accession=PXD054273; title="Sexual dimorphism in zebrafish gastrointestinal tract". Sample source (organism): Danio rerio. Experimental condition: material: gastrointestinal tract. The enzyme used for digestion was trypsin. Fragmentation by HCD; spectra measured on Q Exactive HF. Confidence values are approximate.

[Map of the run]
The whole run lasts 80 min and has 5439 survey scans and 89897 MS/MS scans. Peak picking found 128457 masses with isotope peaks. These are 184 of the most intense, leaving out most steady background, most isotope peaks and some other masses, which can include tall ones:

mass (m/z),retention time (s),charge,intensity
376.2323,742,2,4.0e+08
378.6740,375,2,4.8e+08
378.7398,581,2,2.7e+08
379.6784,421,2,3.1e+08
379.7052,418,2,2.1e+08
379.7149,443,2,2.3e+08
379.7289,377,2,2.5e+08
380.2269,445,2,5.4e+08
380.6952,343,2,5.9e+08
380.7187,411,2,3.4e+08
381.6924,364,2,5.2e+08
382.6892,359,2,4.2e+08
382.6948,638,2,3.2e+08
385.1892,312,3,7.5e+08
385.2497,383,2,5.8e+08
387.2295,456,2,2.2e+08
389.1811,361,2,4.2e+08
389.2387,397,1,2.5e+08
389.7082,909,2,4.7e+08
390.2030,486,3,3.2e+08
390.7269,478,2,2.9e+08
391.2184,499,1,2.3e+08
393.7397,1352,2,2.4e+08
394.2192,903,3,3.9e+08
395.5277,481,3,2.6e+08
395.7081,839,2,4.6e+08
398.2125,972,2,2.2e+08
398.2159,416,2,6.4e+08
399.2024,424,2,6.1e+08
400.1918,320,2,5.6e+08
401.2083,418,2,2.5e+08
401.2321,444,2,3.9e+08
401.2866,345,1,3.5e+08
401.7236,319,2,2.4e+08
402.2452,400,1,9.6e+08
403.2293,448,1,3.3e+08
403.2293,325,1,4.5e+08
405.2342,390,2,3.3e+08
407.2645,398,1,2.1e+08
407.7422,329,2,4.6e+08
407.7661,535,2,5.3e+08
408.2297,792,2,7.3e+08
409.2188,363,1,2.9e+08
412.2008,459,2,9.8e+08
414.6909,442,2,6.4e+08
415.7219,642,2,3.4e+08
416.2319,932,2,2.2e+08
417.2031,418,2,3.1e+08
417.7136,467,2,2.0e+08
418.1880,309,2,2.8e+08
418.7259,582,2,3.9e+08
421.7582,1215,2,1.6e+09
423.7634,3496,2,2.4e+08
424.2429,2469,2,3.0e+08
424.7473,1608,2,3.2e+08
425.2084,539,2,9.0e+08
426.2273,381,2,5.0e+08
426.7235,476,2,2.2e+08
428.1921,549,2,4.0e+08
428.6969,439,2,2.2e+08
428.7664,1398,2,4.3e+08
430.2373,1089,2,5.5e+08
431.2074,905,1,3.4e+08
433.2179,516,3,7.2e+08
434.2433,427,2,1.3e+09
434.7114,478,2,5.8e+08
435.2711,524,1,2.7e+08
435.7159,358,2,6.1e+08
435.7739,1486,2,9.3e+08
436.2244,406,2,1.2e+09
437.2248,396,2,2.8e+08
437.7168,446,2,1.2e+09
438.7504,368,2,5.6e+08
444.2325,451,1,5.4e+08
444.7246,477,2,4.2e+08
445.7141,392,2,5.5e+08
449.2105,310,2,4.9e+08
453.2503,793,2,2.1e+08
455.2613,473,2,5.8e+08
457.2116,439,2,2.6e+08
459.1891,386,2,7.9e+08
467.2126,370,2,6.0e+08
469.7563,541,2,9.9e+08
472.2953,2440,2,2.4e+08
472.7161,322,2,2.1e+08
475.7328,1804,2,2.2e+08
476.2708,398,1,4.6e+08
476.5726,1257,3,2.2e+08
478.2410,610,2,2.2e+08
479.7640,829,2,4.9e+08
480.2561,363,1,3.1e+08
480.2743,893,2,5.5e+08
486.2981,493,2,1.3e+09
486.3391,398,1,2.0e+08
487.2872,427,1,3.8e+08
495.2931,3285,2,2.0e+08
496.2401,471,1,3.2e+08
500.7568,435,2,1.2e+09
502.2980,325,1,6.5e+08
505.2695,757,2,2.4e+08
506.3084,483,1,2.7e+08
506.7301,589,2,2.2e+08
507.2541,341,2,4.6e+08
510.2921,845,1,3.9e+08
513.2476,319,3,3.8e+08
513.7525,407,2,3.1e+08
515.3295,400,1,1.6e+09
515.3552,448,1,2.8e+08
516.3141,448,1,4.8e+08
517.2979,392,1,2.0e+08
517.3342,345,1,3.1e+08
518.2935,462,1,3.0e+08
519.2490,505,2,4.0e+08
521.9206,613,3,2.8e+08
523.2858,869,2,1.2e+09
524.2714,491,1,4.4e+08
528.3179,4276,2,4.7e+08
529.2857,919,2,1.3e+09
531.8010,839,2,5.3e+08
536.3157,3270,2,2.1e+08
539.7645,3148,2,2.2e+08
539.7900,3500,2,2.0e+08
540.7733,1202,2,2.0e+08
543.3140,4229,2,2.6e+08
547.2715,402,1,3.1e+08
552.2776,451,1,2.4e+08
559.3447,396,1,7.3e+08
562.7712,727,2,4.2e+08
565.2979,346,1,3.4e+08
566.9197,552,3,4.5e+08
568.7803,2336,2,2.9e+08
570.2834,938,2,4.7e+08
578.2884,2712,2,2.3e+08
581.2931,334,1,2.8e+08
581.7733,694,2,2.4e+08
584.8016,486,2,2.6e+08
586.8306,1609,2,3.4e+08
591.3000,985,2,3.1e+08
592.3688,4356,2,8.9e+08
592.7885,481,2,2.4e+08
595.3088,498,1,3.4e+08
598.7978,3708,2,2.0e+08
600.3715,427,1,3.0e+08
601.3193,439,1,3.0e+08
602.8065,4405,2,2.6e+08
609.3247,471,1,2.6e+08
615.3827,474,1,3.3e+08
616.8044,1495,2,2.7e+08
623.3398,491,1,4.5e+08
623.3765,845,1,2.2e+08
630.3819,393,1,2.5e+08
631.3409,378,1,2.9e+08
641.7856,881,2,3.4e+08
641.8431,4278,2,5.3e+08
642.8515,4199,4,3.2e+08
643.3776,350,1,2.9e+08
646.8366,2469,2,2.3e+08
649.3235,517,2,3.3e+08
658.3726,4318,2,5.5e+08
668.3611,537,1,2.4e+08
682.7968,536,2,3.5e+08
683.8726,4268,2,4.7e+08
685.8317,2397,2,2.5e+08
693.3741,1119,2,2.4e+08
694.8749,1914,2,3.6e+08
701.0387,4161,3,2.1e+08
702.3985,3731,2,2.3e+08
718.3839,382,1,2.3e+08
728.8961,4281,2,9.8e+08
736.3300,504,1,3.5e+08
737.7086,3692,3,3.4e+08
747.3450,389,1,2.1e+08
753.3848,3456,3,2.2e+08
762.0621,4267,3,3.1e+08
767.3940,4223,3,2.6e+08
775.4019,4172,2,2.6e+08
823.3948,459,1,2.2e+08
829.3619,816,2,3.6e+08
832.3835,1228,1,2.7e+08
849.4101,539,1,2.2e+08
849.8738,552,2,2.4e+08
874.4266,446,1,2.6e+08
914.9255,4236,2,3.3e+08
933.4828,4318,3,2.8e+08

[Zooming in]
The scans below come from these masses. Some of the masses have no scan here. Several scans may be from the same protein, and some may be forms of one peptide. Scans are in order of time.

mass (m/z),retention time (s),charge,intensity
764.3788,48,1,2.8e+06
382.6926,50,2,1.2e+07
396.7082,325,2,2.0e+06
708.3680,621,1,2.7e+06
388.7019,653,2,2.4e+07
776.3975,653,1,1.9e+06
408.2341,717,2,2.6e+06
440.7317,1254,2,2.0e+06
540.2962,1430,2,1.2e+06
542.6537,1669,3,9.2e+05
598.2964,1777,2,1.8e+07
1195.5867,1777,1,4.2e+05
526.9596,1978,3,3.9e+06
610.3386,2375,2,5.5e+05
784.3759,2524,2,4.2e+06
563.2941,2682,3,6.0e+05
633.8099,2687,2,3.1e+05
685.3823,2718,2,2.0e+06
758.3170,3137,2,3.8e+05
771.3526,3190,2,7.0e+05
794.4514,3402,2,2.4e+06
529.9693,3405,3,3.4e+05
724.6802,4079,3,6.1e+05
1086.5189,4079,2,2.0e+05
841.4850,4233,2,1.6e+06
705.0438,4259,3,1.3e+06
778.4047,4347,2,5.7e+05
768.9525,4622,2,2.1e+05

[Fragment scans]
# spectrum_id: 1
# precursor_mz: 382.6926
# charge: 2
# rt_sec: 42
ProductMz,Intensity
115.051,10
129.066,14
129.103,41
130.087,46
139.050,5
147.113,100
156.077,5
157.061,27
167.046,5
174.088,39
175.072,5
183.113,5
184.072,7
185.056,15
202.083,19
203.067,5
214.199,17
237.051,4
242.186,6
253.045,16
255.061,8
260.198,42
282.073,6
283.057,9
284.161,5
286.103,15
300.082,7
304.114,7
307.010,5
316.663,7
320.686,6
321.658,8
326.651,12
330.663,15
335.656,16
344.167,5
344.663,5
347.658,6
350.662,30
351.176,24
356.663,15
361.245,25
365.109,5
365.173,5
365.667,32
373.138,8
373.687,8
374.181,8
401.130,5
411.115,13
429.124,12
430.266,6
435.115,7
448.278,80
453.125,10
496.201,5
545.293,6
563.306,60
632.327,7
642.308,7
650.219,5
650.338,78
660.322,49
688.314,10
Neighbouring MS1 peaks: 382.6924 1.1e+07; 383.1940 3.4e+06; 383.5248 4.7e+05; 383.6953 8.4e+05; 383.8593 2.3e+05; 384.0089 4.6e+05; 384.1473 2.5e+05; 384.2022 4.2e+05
Call: NSDSTLK, 98%
Annotation: 129.103 is y1-H2O | 130.087 is y1-NH3 | 147.113 is y1 | 174.088 is a2 | 175.072 is internal SD-CO | 184.072 is b2-H2O | 185.056 is b2-NH3 | 202.083 is b2 | 203.067 is internal SD | 242.186 is y2-H2O | 260.198 is y2 | 286.103 is internal DST-H2O | 300.082 is b3-NH3 | 304.114 is internal DST | 316.663 is y6-H2O++ | 361.245 is y3 | 373.687 is precursor-H2O++ | 374.181 is precursor-NH3++ | 430.266 is y4-H2O | 448.278 is y4 | 545.293 is y5-H2O | 563.306 is y5 | 632.327 is y6-H2O | 650.338 is y6

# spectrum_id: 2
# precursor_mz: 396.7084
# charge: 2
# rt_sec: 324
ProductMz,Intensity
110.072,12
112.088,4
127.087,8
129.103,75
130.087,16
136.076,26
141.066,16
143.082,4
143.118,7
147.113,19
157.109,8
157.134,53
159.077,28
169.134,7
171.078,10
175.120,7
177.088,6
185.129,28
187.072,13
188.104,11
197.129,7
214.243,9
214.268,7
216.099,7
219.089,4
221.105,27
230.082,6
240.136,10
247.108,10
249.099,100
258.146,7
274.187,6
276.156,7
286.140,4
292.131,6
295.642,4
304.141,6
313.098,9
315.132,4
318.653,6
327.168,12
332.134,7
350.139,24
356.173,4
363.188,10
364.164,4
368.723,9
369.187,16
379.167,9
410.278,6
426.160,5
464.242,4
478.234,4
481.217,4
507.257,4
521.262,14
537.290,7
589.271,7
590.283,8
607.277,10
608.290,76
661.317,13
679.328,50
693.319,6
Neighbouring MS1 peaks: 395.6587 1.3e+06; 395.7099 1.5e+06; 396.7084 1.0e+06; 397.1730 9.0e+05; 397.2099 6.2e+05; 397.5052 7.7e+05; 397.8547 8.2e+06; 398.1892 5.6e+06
Call: LASGTSEK, 99%
Annotation: 129.103 is y1-H2O | 130.087 is y1-NH3 | 147.113 is y1 | 157.134 is a2 | 185.129 is b2 | 216.099 is internal ASG | 258.146 is y2-H2O | 276.156 is y2 | 295.642 is y6-H2O++ | 363.188 is y3 | 521.262 is y5 | 590.283 is y6-H2O | 608.290 is y6 | 661.317 is y7-H2O | 679.328 is y7

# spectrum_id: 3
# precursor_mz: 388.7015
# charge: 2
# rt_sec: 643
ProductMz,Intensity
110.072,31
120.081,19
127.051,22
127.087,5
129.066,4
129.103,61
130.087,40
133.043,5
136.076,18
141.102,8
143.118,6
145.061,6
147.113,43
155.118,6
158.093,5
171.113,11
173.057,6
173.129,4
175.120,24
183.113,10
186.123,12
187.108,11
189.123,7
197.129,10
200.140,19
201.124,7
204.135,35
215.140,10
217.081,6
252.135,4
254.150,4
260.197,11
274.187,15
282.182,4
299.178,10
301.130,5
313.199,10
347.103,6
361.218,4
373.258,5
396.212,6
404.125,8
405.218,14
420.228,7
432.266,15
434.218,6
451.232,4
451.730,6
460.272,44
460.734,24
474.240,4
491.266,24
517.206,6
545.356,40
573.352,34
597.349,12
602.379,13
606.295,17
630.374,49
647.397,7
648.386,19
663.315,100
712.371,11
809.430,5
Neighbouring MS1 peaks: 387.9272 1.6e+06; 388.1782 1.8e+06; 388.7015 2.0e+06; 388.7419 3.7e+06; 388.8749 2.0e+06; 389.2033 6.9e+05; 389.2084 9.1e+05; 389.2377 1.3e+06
Call: IGDAC[Carbamidomethyl]LK, 99%
Annotation: 129.103 is y1-H2O | 130.087 is y1-NH3 | 133.043 is Imm-C(cam) | 143.118 is a2 | 147.113 is y1 | 171.113 is b2 | 260.197 is y2 | 347.103 is internal DAC[Carbamidomethyl] | 404.125 is internal GDAC[Carbamidomethyl] | 420.228 is y3 | 474.240 is y4-NH3 | 491.266 is y4 | 517.206 is b5 | 606.295 is y5 | 663.315 is y6

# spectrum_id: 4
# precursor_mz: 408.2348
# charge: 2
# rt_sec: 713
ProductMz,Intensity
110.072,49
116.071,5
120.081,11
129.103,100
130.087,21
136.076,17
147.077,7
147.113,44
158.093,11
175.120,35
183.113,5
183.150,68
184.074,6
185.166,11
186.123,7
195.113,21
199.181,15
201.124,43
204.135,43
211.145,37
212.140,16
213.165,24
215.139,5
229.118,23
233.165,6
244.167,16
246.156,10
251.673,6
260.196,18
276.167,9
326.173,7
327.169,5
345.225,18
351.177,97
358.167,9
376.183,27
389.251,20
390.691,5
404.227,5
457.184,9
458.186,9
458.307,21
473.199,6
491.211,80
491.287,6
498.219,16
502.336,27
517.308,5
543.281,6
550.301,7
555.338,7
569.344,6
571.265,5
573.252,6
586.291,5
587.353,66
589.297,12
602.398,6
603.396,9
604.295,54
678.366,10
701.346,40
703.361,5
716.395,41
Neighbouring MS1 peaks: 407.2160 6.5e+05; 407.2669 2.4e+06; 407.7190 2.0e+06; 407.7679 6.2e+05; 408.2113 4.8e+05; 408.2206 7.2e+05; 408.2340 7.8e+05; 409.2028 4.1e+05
Call: VEEIVAR, 90%
Annotation: 158.093 is y1-NH3 | 175.120 is y1 | 201.124 is a2 | 229.118 is b2 | 246.156 is y2 | 345.225 is y3 | 358.167 is b3 | 458.307 is y4 | 569.344 is y5-H2O | 587.353 is y5 | 716.395 is y6

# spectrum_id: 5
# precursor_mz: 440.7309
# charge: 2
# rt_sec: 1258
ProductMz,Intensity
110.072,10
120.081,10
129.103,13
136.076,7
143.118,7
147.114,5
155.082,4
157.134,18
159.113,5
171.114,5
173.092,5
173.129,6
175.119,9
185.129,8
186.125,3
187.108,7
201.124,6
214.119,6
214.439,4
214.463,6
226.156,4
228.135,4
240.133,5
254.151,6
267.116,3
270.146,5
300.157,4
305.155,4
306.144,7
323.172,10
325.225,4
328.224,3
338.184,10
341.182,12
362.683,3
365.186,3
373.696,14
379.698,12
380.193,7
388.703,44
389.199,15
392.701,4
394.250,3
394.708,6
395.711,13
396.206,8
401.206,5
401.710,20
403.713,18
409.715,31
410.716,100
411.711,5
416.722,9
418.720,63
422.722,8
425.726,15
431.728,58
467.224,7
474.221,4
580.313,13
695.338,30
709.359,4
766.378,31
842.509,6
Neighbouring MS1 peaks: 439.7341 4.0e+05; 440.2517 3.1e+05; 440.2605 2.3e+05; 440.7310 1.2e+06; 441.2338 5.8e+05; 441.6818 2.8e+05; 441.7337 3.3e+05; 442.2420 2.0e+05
Call: LADIEYR isolated at M+1, 90%
Annotation: 136.076 is Imm-Y | 157.134 is a2 | 175.119 is y1 | 185.129 is b2 | 300.157 is b3 | 338.184 is y2 | 467.224 is y3 | 580.313 is y4 | 695.338 is y5 | 766.378 is y6

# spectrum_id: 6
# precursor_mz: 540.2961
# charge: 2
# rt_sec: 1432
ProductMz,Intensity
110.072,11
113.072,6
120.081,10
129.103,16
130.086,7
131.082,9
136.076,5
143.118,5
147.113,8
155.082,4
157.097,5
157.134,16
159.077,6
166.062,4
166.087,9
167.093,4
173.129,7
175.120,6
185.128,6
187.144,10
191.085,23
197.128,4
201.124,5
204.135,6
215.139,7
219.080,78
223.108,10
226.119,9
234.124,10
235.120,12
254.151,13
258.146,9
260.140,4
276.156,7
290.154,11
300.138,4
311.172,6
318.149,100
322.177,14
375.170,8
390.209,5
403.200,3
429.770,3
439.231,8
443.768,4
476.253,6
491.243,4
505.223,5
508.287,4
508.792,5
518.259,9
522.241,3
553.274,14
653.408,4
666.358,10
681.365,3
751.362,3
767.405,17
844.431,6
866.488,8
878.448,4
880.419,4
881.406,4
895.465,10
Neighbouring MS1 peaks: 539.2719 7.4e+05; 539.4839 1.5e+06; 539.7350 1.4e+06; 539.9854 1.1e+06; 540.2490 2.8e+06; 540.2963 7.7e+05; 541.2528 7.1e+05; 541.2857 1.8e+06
Call: ALQTLYTNR, 99%
Annotation: 136.076 is Imm-Y | 157.134 is a2 | 175.120 is y1 | 185.128 is b2 | 390.209 is y3 | 439.231 is y7-H2O++ | 553.274 is y4 | 666.358 is y5 | 767.405 is y6 | 895.465 is y7

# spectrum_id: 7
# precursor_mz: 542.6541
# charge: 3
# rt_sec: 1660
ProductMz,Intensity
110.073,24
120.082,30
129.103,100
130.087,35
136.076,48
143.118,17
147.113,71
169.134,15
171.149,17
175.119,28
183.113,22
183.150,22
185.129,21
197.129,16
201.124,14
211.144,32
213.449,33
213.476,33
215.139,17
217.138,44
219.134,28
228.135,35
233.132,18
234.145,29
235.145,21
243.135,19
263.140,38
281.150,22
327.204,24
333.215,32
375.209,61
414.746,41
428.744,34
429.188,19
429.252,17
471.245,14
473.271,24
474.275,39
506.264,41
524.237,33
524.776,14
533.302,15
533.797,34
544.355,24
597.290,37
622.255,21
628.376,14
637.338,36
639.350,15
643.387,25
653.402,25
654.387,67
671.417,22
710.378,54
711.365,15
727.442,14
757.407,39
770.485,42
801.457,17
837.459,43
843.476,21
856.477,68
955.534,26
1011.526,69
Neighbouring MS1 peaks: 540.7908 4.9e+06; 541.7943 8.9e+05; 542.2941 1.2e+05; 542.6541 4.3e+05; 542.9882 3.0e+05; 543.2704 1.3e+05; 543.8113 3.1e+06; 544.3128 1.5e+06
Call: KKELEEVVQPIVSK, 99%
Annotation: 129.103 is b2++ | 130.087 is y1-NH3 | 147.113 is y1 | 215.139 is y4-NH3++ | 234.145 is y2 | 327.204 is y6-H2O++ | 333.215 is y3 | 428.744 is b7++ | 471.245 is internal LEEV | 533.302 is b9-H2O++ | 533.797 is b9-NH3++ | 628.376 is b5 | 653.402 is y6-H2O | 654.387 is y6-NH3 | 671.417 is y6 | 757.407 is b6 | 770.485 is y7 | 856.477 is b7 | 955.534 is b8

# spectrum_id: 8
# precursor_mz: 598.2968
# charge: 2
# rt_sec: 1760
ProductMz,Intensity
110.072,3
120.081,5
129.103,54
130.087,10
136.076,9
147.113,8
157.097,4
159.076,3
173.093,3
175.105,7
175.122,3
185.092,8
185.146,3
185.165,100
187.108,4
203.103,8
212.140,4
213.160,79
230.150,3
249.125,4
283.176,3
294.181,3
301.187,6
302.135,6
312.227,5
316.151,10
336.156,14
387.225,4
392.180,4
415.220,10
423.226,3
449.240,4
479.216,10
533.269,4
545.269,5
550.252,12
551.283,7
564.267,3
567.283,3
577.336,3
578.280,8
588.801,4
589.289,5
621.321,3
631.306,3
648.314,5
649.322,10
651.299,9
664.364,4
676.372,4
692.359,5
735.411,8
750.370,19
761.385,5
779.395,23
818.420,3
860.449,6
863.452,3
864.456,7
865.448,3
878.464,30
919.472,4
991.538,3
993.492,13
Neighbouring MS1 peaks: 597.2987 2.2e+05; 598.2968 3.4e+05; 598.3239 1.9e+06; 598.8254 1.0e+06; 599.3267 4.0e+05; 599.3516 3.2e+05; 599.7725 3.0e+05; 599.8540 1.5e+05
Call: TTEEAIQEFK, 99%
Annotation: 120.081 is Imm-F | 129.103 is y1-H2O | 130.087 is y1-NH3 | 147.113 is y1 | 175.105 is a2 | 185.092 is b2-H2O | 203.103 is b2 | 294.181 is y2 | 423.226 is y3 | 533.269 is y4-H2O | 551.283 is y4 | 589.289 is precursor-H2O++ | 664.364 is y5 | 735.411 is y6 | 864.456 is y7 | 993.492 is y8

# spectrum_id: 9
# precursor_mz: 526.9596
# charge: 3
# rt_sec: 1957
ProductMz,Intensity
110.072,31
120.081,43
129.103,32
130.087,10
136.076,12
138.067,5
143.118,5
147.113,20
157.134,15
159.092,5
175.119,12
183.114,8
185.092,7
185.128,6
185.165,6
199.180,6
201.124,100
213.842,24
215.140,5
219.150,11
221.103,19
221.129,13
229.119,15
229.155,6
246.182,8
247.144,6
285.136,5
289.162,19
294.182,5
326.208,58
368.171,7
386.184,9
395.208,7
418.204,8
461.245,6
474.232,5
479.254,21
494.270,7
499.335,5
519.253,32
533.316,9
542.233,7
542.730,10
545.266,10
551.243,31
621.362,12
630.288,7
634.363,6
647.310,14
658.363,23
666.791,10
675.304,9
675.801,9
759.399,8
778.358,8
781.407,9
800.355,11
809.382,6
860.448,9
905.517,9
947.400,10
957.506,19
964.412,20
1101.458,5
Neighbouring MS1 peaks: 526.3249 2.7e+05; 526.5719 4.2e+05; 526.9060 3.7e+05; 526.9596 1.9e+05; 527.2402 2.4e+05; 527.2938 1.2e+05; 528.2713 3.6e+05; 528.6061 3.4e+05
Call: unidentified
Part of the spectrum fits: DLTFHGEMQTENR, charge 3, m/z 526.57; its peaks: 175.119 is y1 | 229.119 is b2 | 289.162 is y2 | 418.204 is y3 | 519.253 is y4 | 647.310 is y5 | 800.355 is b7 | 964.412 is y8

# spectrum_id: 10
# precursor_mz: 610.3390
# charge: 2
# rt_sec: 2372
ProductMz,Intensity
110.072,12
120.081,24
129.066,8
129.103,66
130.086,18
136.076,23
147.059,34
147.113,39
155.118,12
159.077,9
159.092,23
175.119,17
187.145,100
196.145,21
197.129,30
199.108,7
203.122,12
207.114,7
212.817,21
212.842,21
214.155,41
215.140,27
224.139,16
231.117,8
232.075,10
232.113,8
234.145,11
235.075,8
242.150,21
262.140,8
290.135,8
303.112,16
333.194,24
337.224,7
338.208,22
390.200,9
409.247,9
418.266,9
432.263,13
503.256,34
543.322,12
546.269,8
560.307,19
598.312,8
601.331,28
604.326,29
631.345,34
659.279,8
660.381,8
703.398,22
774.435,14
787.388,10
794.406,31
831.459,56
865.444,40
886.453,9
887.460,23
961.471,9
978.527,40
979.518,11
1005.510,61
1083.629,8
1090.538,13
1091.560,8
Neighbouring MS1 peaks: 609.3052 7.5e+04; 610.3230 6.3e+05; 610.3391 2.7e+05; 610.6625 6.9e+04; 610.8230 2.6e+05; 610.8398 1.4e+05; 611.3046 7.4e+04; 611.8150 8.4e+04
Call: QIIAYAGLQDK, 99%
Annotation: 129.103 is y1-H2O | 130.086 is y1-NH3 | 136.076 is Imm-Y | 147.113 is y1 | 214.155 is a2 | 224.139 is b2-H2O | 242.150 is b2 | 262.140 is y2 | 337.224 is b3-H2O | 338.208 is b3-NH3 | 390.200 is y3 | 409.247 is b4-NH3 | 560.307 is y5 | 601.331 is precursor-H2O++ | 631.345 is y6 | 794.406 is y7 | 865.444 is y8 | 978.527 is y9

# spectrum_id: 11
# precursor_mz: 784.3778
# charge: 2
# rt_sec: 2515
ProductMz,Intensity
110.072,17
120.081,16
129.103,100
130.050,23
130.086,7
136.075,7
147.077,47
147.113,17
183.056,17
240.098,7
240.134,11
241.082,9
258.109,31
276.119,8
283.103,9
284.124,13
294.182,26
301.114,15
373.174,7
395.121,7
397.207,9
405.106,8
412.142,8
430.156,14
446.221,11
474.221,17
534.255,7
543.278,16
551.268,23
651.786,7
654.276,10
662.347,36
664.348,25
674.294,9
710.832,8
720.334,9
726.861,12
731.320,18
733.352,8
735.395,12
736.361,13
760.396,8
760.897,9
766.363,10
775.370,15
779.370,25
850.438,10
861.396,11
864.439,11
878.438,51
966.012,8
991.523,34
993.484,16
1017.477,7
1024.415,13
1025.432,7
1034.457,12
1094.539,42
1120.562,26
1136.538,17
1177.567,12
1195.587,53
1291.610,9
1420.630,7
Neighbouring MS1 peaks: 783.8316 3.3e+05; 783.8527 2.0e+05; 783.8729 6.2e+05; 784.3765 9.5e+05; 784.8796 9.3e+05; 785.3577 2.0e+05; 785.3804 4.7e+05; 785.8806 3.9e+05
Against scan 8, the neutral mass is about 372.16 Da heavier. The peaks in common include scan 8's y1, y2, y6, y7 and y8.
Call: DEKTTEEAIQEFK, 99%
Annotation: 120.081 is Imm-F | 129.103 is y1-H2O | 130.086 is y1-NH3 | 147.113 is y1 | 294.182 is y2 | 373.174 is b3 | 474.221 is b4 | 534.255 is y4-NH3 | 662.347 is y11++ | 726.861 is y12++ | 735.395 is y6 | 775.370 is precursor-H2O++ | 864.439 is y7 | 993.484 is y8 | 1017.477 is b9 | 1094.539 is y9 | 1177.567 is y10-H2O | 1195.587 is y10

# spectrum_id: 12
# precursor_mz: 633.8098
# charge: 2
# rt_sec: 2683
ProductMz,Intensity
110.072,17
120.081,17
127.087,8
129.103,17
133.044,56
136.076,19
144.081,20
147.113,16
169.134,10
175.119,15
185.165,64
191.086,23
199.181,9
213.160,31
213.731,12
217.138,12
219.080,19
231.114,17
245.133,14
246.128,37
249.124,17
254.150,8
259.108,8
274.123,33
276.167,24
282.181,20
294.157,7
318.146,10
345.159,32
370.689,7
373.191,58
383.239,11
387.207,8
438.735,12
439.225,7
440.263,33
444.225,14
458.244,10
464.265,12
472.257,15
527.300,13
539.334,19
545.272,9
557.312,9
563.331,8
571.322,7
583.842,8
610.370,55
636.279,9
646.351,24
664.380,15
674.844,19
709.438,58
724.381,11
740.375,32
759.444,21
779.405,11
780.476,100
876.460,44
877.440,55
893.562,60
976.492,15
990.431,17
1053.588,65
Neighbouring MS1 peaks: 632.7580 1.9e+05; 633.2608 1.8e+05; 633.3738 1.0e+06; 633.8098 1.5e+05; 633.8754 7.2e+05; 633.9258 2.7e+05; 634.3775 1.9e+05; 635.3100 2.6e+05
Call: EFNPDYAAIAR, 80%
Annotation: 120.081 is Imm-F | 136.076 is Imm-Y | 175.119 is y1 | 249.124 is a2 | 259.108 is b2-H2O | 438.735 is y8++ | 664.380 is y6 | 779.405 is y7 | 876.460 is y8

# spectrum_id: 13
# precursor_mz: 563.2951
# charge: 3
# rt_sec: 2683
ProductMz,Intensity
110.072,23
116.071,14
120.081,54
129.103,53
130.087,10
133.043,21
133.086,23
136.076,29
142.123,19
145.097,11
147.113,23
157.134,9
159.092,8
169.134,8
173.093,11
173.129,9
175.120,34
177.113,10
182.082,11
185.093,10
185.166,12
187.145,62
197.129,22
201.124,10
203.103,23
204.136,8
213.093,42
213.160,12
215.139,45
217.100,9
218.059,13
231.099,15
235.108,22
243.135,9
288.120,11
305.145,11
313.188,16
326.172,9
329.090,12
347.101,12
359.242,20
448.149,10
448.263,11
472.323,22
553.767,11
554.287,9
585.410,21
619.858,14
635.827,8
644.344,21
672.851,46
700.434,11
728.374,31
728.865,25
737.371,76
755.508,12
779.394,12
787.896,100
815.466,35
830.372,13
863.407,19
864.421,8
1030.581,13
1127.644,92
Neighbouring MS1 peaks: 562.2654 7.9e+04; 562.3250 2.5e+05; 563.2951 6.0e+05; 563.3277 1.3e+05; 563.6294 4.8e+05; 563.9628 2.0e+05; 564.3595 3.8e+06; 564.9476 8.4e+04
Call: ITEGC[Carbamidomethyl]PSKDDLLALR, 99%
Annotation: 133.043 is Imm-C(cam) | 175.120 is y1 | 185.093 is internal PS | 187.145 is a2 | 197.129 is b2-H2O | 203.103 is internal TE-CO | 215.139 is b2 | 218.059 is internal GC[Carbamidomethyl] | 231.099 is internal TE | 288.120 is internal TEG | 313.188 is internal PSK | 326.172 is b3-H2O | 329.090 is internal EGC[Carbamidomethyl]-H2O | 347.101 is internal EGC[Carbamidomethyl] | 359.242 is y3 | 448.149 is internal TEGC[Carbamidomethyl] | 472.323 is y4 | 585.410 is y5 | 635.827 is y11-NH3++ | 644.344 is y11++ | 672.851 is y12++ | 700.434 is y6 | 728.374 is y13-H2O++ | 728.865 is y13-NH3++ | 737.371 is y13++ | 779.394 is y14-NH3++ | 787.896 is y14++ | 815.466 is y7 | 1030.581 is y9 | 1127.644 is y10

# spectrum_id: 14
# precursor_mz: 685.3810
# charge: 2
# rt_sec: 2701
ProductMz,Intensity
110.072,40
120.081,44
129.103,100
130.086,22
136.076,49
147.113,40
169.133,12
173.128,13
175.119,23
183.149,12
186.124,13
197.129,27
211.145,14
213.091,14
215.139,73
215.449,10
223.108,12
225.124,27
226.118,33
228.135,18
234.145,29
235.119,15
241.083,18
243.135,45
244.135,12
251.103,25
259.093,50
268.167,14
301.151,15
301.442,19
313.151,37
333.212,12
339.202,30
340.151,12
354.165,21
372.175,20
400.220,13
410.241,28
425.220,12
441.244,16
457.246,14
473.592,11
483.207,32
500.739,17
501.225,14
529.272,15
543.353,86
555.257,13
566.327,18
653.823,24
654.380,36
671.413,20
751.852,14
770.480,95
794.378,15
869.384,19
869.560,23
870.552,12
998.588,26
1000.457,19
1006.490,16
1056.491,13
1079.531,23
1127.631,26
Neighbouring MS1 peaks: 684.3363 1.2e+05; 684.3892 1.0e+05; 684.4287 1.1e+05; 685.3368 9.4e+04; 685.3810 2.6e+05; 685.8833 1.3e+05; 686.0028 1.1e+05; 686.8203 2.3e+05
Compared with scan 7, this peptide measures about 256.19 Da lighter. Recurring here: that scan's y1, y2, y3, y6 and y7. Shifted by that mass: that scan's b5 to 372.175 (b3 here), b6 to 501.225 (b4 here).
Call: ELEEVVQPIVSK, 99%
Annotation: 129.103 is y1-H2O | 130.086 is y1-NH3 | 147.113 is y1 | 215.139 is a2 | 225.124 is b2-H2O | 234.145 is y2 | 243.135 is b2 | 333.212 is y3 | 339.202 is internal QPI | 354.165 is b3-H2O | 372.175 is b3 | 483.207 is b4-H2O | 501.225 is b4 | 543.353 is y5 | 654.380 is y6-NH3 | 671.413 is y6 | 770.480 is y7 | 869.560 is y8 | 998.588 is y9 | 1127.631 is y10

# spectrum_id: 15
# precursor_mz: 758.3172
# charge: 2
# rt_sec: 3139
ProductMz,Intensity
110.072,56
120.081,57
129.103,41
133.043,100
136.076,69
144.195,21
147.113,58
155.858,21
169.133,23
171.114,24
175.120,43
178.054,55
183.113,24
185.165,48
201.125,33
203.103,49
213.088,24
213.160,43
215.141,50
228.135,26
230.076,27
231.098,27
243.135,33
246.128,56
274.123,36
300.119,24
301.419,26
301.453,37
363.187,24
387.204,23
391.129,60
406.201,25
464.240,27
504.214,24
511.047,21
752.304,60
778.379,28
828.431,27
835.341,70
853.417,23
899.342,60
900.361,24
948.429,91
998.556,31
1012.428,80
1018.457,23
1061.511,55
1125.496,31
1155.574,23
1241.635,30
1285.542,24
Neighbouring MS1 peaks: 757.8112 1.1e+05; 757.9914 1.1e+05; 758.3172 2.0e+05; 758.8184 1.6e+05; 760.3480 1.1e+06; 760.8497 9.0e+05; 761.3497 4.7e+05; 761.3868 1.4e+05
Call: TEC[Carbamidomethyl]LLM[Oxidation]EDM[Oxidation]WR, 99%
Annotation: 133.043 is Imm-C(cam) | 175.120 is y1 | 203.103 is a2 | 213.088 is b2-H2O | 231.098 is b2 | 387.204 is internal C[Carbamidomethyl]LL | 391.129 is b3 | 504.214 is b4 | 752.304 is y5 | 835.341 is y6-CH4SO | 899.342 is y6 | 948.429 is y7-CH4SO | 1012.428 is y7 | 1061.511 is y8-CH4SO | 1285.542 is y9

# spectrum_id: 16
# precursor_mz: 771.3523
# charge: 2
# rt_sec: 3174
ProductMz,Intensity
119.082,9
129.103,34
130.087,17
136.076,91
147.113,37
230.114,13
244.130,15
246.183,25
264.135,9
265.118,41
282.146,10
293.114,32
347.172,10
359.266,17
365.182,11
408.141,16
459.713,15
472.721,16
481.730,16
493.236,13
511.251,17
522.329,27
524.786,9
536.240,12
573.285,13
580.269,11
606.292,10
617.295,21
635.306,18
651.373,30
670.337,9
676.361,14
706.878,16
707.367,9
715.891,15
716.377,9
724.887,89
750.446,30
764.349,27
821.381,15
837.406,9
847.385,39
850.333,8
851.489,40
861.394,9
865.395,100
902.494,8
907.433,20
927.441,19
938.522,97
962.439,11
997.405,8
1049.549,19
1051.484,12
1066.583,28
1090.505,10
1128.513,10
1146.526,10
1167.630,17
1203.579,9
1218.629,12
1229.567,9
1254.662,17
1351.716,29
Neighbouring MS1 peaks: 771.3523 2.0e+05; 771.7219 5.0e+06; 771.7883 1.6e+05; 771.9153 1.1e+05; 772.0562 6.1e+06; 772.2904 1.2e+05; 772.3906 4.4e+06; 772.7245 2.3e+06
Call: no peptide assigned

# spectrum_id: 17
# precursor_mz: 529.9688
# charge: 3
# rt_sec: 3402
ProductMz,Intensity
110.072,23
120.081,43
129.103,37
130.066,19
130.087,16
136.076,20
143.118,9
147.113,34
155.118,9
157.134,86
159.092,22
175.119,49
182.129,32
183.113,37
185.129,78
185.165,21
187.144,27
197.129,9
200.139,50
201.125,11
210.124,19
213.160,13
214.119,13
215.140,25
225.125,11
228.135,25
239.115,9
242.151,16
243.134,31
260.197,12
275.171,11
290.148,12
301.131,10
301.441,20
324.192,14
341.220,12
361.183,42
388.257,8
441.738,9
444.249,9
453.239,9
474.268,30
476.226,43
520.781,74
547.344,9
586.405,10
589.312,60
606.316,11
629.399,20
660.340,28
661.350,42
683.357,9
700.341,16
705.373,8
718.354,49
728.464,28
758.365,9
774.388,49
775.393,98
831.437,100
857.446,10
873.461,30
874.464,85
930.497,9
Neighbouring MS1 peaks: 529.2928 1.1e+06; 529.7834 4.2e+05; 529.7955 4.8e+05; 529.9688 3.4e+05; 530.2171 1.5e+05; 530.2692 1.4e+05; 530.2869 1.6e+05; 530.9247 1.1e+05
Call: TLQTTDSIVLQIQK, 90%
Annotation: 129.103 is y1-H2O | 130.087 is y1-NH3 | 147.113 is y1 | 187.144 is a2 | 197.129 is b2-H2O | 215.140 is b2 | 275.171 is y2 | 388.257 is y3 | 444.249 is b4 | 629.399 is y5 | 728.464 is y6
Likely also present: QVLELWDR, charge 2, m/z 529.78; its peaks: 175.119 is y1 | 228.135 is b2 | 290.148 is y2 | 341.220 is b3 | 476.226 is y3 | 589.312 is y4 | 718.354 is y5 | 831.437 is y6

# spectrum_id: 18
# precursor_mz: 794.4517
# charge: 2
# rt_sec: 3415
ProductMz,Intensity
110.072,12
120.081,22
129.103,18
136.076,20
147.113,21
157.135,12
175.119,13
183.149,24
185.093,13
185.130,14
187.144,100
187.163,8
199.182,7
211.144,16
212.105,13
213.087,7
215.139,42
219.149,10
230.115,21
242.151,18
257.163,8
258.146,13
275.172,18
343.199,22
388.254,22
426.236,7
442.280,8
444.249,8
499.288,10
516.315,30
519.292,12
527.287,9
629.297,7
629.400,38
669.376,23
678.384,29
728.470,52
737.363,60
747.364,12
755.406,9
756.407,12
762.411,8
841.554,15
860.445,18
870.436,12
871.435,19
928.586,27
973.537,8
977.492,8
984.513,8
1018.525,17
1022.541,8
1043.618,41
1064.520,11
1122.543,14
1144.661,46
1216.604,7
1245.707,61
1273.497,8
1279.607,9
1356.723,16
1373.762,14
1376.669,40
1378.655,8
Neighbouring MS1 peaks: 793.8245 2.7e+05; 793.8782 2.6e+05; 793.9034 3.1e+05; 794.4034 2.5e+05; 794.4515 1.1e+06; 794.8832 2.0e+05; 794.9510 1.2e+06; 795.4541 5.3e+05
The same neutral mass as scan 17, at another charge and at about the same time. Recurring here: scan 17's b2, b4, y1, y2, y3, y5 and y6.
Call: TLQTTDSIVLQIQK, 99%
Annotation: 129.103 is y1-H2O | 147.113 is y1 | 187.144 is a2 | 212.105 is internal QT-H2O | 215.139 is b2 | 230.115 is internal QT | 242.151 is internal LQ | 257.163 is y2-H2O | 258.146 is y2-NH3 | 275.172 is y2 | 343.199 is b3 | 388.254 is y3 | 426.236 is b4-H2O | 444.249 is b4 | 499.288 is y4-NH3 | 516.315 is y4 | 527.287 is b5-H2O | 629.400 is y5 | 678.384 is y12-H2O++ | 728.470 is y6 | 747.364 is b7 | 841.554 is y7 | 860.445 is b8 | 928.586 is y8 | 1043.618 is y9 | 1144.661 is y10 | 1245.707 is y11 | 1373.762 is y12

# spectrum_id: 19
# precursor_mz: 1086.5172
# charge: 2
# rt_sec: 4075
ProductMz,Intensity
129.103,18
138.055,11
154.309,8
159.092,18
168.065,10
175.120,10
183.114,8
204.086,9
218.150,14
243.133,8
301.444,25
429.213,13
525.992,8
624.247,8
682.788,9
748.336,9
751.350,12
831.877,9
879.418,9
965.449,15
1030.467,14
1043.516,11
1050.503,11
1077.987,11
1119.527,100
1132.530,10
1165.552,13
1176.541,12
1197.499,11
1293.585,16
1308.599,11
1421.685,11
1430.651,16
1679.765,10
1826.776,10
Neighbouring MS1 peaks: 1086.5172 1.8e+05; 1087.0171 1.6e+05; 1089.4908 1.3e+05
Call: IEWLEAHQDADLEEFQAK, 99%
Annotation: 129.103 is y1-H2O | 159.092 is Imm-W | 218.150 is y2 | 243.133 is b2 | 429.213 is b3 | 751.350 is y6 | 831.877 is b14-NH3++ | 965.449 is y16++ | 1050.503 is y9 | 1077.987 is precursor-NH3++ | 1165.552 is y10 | 1176.541 is b10-NH3 | 1293.585 is y11 | 1308.599 is b11 | 1421.685 is b12 | 1430.651 is y12 | 1679.765 is b14

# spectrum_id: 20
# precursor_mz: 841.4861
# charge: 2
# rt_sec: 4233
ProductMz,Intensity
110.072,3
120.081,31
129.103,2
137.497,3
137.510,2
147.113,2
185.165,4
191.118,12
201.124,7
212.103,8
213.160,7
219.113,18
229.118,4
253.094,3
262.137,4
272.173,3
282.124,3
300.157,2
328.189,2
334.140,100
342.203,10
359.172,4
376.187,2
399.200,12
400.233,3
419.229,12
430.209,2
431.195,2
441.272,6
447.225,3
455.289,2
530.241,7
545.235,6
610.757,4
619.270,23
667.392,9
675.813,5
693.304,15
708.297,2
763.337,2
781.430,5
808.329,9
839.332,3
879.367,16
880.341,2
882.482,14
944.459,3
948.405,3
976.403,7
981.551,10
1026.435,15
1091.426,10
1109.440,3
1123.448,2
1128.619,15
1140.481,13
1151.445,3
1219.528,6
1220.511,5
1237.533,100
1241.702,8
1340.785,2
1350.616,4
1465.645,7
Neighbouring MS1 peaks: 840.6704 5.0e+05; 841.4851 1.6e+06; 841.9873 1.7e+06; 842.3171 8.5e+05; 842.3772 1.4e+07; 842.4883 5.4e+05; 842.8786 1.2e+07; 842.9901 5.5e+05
Call: LVEVLFVTNPAVQPR, 99%
Annotation: 120.081 is Imm-F | 185.165 is a2 | 213.160 is b2 | 272.173 is y2 | 328.189 is internal VEV | 342.203 is b3 | 400.233 is y3 | 441.272 is b4 | 667.392 is y6 | 781.430 is y7 | 882.482 is y8 | 981.551 is y9 | 1128.619 is y10 | 1241.702 is y11 | 1340.785 is y12
Likely also present: FADLPNFADYMHDK, charge 2, m/z 842.38; its peaks: 147.113 is y1 | 219.113 is b2 | 334.140 is b3 | 399.200 is y3 | 447.225 is b4 | 530.241 is y4 | 693.304 is y5 | 808.329 is y6 | 879.367 is y7 | 1026.435 is y8 | 1140.481 is y9 | 1237.533 is y10 | 1350.616 is y11 | 1465.645 is y12

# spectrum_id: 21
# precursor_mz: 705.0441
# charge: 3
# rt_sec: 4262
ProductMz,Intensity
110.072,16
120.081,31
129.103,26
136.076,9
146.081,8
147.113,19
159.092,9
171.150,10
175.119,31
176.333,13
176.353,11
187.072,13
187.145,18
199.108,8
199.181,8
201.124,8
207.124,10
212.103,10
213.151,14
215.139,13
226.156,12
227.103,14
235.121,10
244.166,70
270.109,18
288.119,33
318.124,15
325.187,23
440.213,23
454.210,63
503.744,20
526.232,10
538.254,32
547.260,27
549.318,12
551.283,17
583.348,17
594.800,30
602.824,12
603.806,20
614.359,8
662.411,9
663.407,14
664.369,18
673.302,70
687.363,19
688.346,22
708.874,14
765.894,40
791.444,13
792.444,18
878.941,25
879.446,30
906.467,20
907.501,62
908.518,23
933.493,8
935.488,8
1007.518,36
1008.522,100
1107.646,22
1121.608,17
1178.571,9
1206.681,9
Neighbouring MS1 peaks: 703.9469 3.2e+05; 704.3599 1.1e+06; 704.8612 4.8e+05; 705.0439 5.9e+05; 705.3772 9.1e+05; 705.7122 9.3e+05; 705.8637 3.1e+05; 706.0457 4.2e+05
Call: M[Oxidation]VE[Dehydrated]PAFPHVSLPLNPEIPK, 75%; MVE[Dehydrated]P[Oxidation]AFPHVSLPLNPEIPK, 5%
Localization is not certain.
Annotation under the best match: 110.072 is Imm-H | 120.081 is Imm-F | 129.103 is y1-H2O | 147.113 is y1 | 226.156 is y2-H2O | 244.166 is y2 | 325.187 is internal PLN | 454.210 is b8++ | 503.744 is b9++ | 526.232 is b5 | 538.254 is b10-H2O++ | 547.260 is b10++ | 551.283 is internal PLNPE | 583.348 is y5 | 594.800 is b11-H2O++ | 603.806 is b11++ | 664.369 is internal PLNPEI | 673.302 is b6 | 708.874 is b13++ | 765.894 is b14++ | 878.941 is b16++ | 879.446 is b16++ 13C | 935.488 is b17++ | 1107.646 is y10

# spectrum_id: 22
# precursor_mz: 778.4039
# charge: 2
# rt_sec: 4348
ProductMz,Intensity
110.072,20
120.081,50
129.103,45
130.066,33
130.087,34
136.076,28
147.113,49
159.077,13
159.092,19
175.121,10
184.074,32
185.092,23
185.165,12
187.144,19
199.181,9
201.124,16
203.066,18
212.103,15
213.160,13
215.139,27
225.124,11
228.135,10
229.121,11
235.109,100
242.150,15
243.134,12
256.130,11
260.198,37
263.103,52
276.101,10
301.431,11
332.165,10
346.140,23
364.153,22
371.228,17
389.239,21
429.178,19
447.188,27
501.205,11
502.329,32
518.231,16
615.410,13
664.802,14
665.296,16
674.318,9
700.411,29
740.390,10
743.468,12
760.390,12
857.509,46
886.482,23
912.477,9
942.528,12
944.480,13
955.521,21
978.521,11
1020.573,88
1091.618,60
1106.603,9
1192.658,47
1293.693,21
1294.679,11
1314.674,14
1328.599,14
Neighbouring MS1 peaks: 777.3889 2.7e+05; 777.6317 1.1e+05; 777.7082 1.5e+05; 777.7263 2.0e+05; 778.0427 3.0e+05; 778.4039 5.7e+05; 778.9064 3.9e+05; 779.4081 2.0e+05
Call: DFTTAYNQILELK, 99%
Annotation: 120.081 is Imm-F | 129.103 is y1-H2O | 130.087 is y1-NH3 | 136.076 is Imm-Y | 147.113 is y1 | 215.139 is internal LE-CO | 225.124 is internal LE-H2O | 235.109 is a2 | 242.150 is internal QI | 243.134 is internal LE | 260.198 is y2 | 263.103 is b2 | 346.140 is b3-H2O | 364.153 is b3 | 371.228 is y3-H2O | 389.239 is y3 | 447.188 is b4-H2O | 502.329 is y4 | 518.231 is b5-H2O | 615.410 is y5 | 743.468 is y6 | 857.509 is y7 | 1020.573 is y8 | 1091.618 is y9 | 1192.658 is y10 | 1293.693 is y11

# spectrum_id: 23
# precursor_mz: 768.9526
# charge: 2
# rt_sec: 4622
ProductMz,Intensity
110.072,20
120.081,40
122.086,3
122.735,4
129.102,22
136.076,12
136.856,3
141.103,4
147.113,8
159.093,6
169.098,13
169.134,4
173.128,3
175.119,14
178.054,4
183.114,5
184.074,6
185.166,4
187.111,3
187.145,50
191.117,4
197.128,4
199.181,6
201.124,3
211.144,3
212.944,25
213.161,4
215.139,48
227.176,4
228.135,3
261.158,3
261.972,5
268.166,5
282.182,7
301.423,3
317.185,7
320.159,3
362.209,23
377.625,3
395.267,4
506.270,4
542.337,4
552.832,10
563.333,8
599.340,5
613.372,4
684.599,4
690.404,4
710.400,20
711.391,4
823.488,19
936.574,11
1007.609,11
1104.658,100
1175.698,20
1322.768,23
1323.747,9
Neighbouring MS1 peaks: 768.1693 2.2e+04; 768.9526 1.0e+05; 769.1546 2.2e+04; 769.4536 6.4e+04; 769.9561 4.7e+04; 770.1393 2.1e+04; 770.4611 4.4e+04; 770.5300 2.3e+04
Call: TLFAPALLFFLQR, 99%
Annotation: 120.081 is Imm-F | 141.103 is internal AP-CO | 169.098 is internal AP | 175.119 is y1 | 187.145 is a2 | 197.128 is b2-H2O | 199.181 is internal LL-CO | 215.139 is b2 | 227.176 is internal LL | 261.158 is internal LF | 282.182 is internal PAL | 362.209 is b3 | 395.267 is internal PALL | 542.337 is internal PALLF | 552.832 is y9++ | 563.333 is y4 | 710.400 is y5 | 823.488 is y6 | 936.574 is y7 | 1007.609 is y8 | 1104.658 is y9 | 1175.698 is y10 | 1322.768 is y11

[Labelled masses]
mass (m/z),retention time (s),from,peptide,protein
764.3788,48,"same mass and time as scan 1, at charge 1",NSDSTLK,apom
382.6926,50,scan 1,NSDSTLK,apom
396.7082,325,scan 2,LASGTSEK,rfc5
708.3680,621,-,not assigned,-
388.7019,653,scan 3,IGDAC[Carbamidomethyl]LK,apom
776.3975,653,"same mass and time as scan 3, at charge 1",IGDAC[Carbamidomethyl]LK,apom
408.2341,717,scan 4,VEEIVAR,ube4b
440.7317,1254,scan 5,LADIEYR isolated at M+1,rfc5
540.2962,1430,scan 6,ALQTLYTNR,stag1b
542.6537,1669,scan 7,KKELEEVVQPIVSK,hspa5
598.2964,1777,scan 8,TTEEAIQEFK,apom
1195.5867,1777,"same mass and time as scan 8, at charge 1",TTEEAIQEFK,apom
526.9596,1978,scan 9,not assigned,-
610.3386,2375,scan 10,QIIAYAGLQDK,comta
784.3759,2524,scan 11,DEKTTEEAIQEFK,apom
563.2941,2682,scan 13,ITEGC[Carbamidomethyl]PSKDDLLALR,stag1b
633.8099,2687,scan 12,EFNPDYAAIAR (uncertain),"comta, if the peptide is right"
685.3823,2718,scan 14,ELEEVVQPIVSK,hspa5
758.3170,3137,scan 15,TEC[Carbamidomethyl]LLM[Oxidation]EDM[Oxidation]WR,apom
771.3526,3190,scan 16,not assigned,-
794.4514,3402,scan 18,TLQTTDSIVLQIQK,apom
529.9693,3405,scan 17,TLQTTDSIVLQIQK,apom
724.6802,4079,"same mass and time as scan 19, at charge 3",IEWLEAHQDADLEEFQAK,hspa5
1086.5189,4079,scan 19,IEWLEAHQDADLEEFQAK,hspa5
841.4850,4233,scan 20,LVEVLFVTNPAVQPR,ube4b
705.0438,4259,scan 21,M[Oxidation]VE[Dehydrated]PAFPHVSLPLNPEIPK (site uncertain),ube4b
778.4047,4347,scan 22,DFTTAYNQILELK,rfc5
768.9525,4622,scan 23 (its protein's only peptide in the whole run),TLFAPALLFFLQR,pigu (rests on one peptide)

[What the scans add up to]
- Scans 1, 3, 8, 11, 15, 17 and 18: 6 peptides of Apolipoprotein M (apom, A0A8M1NXE0). These scans cover residues 62-82, 89-95, 152-164 and 167-177 of its 191 residues.
- Scans 2, 5 and 22: 3 peptides of Activator 1 subunit 5 (rfc5, Q6DRK4). These scans cover residues 252-264 and 299-313 of its 334 residues.
- Scans 4, 20 and 21: 3 peptides of Ubiquitin conjugation factor E4 B (ube4b, A0A8M9PKI9). These scans cover residues 904-922, 981-995 and 1258-1264 of its 1349 residues.
- Scans 6 and 13: 2 peptides of Cohesin subunit SA-1 (stag1b, A0ACD6B6N8). These scans cover residues 349-357 and 748-762 of its 1256 residues.
- Scans 7, 14 and 19: 3 peptides of Endoplasmic reticulum chaperone BIP (hspa5, Q7SZD3). These scans cover residues 600-631 of its 650 residues.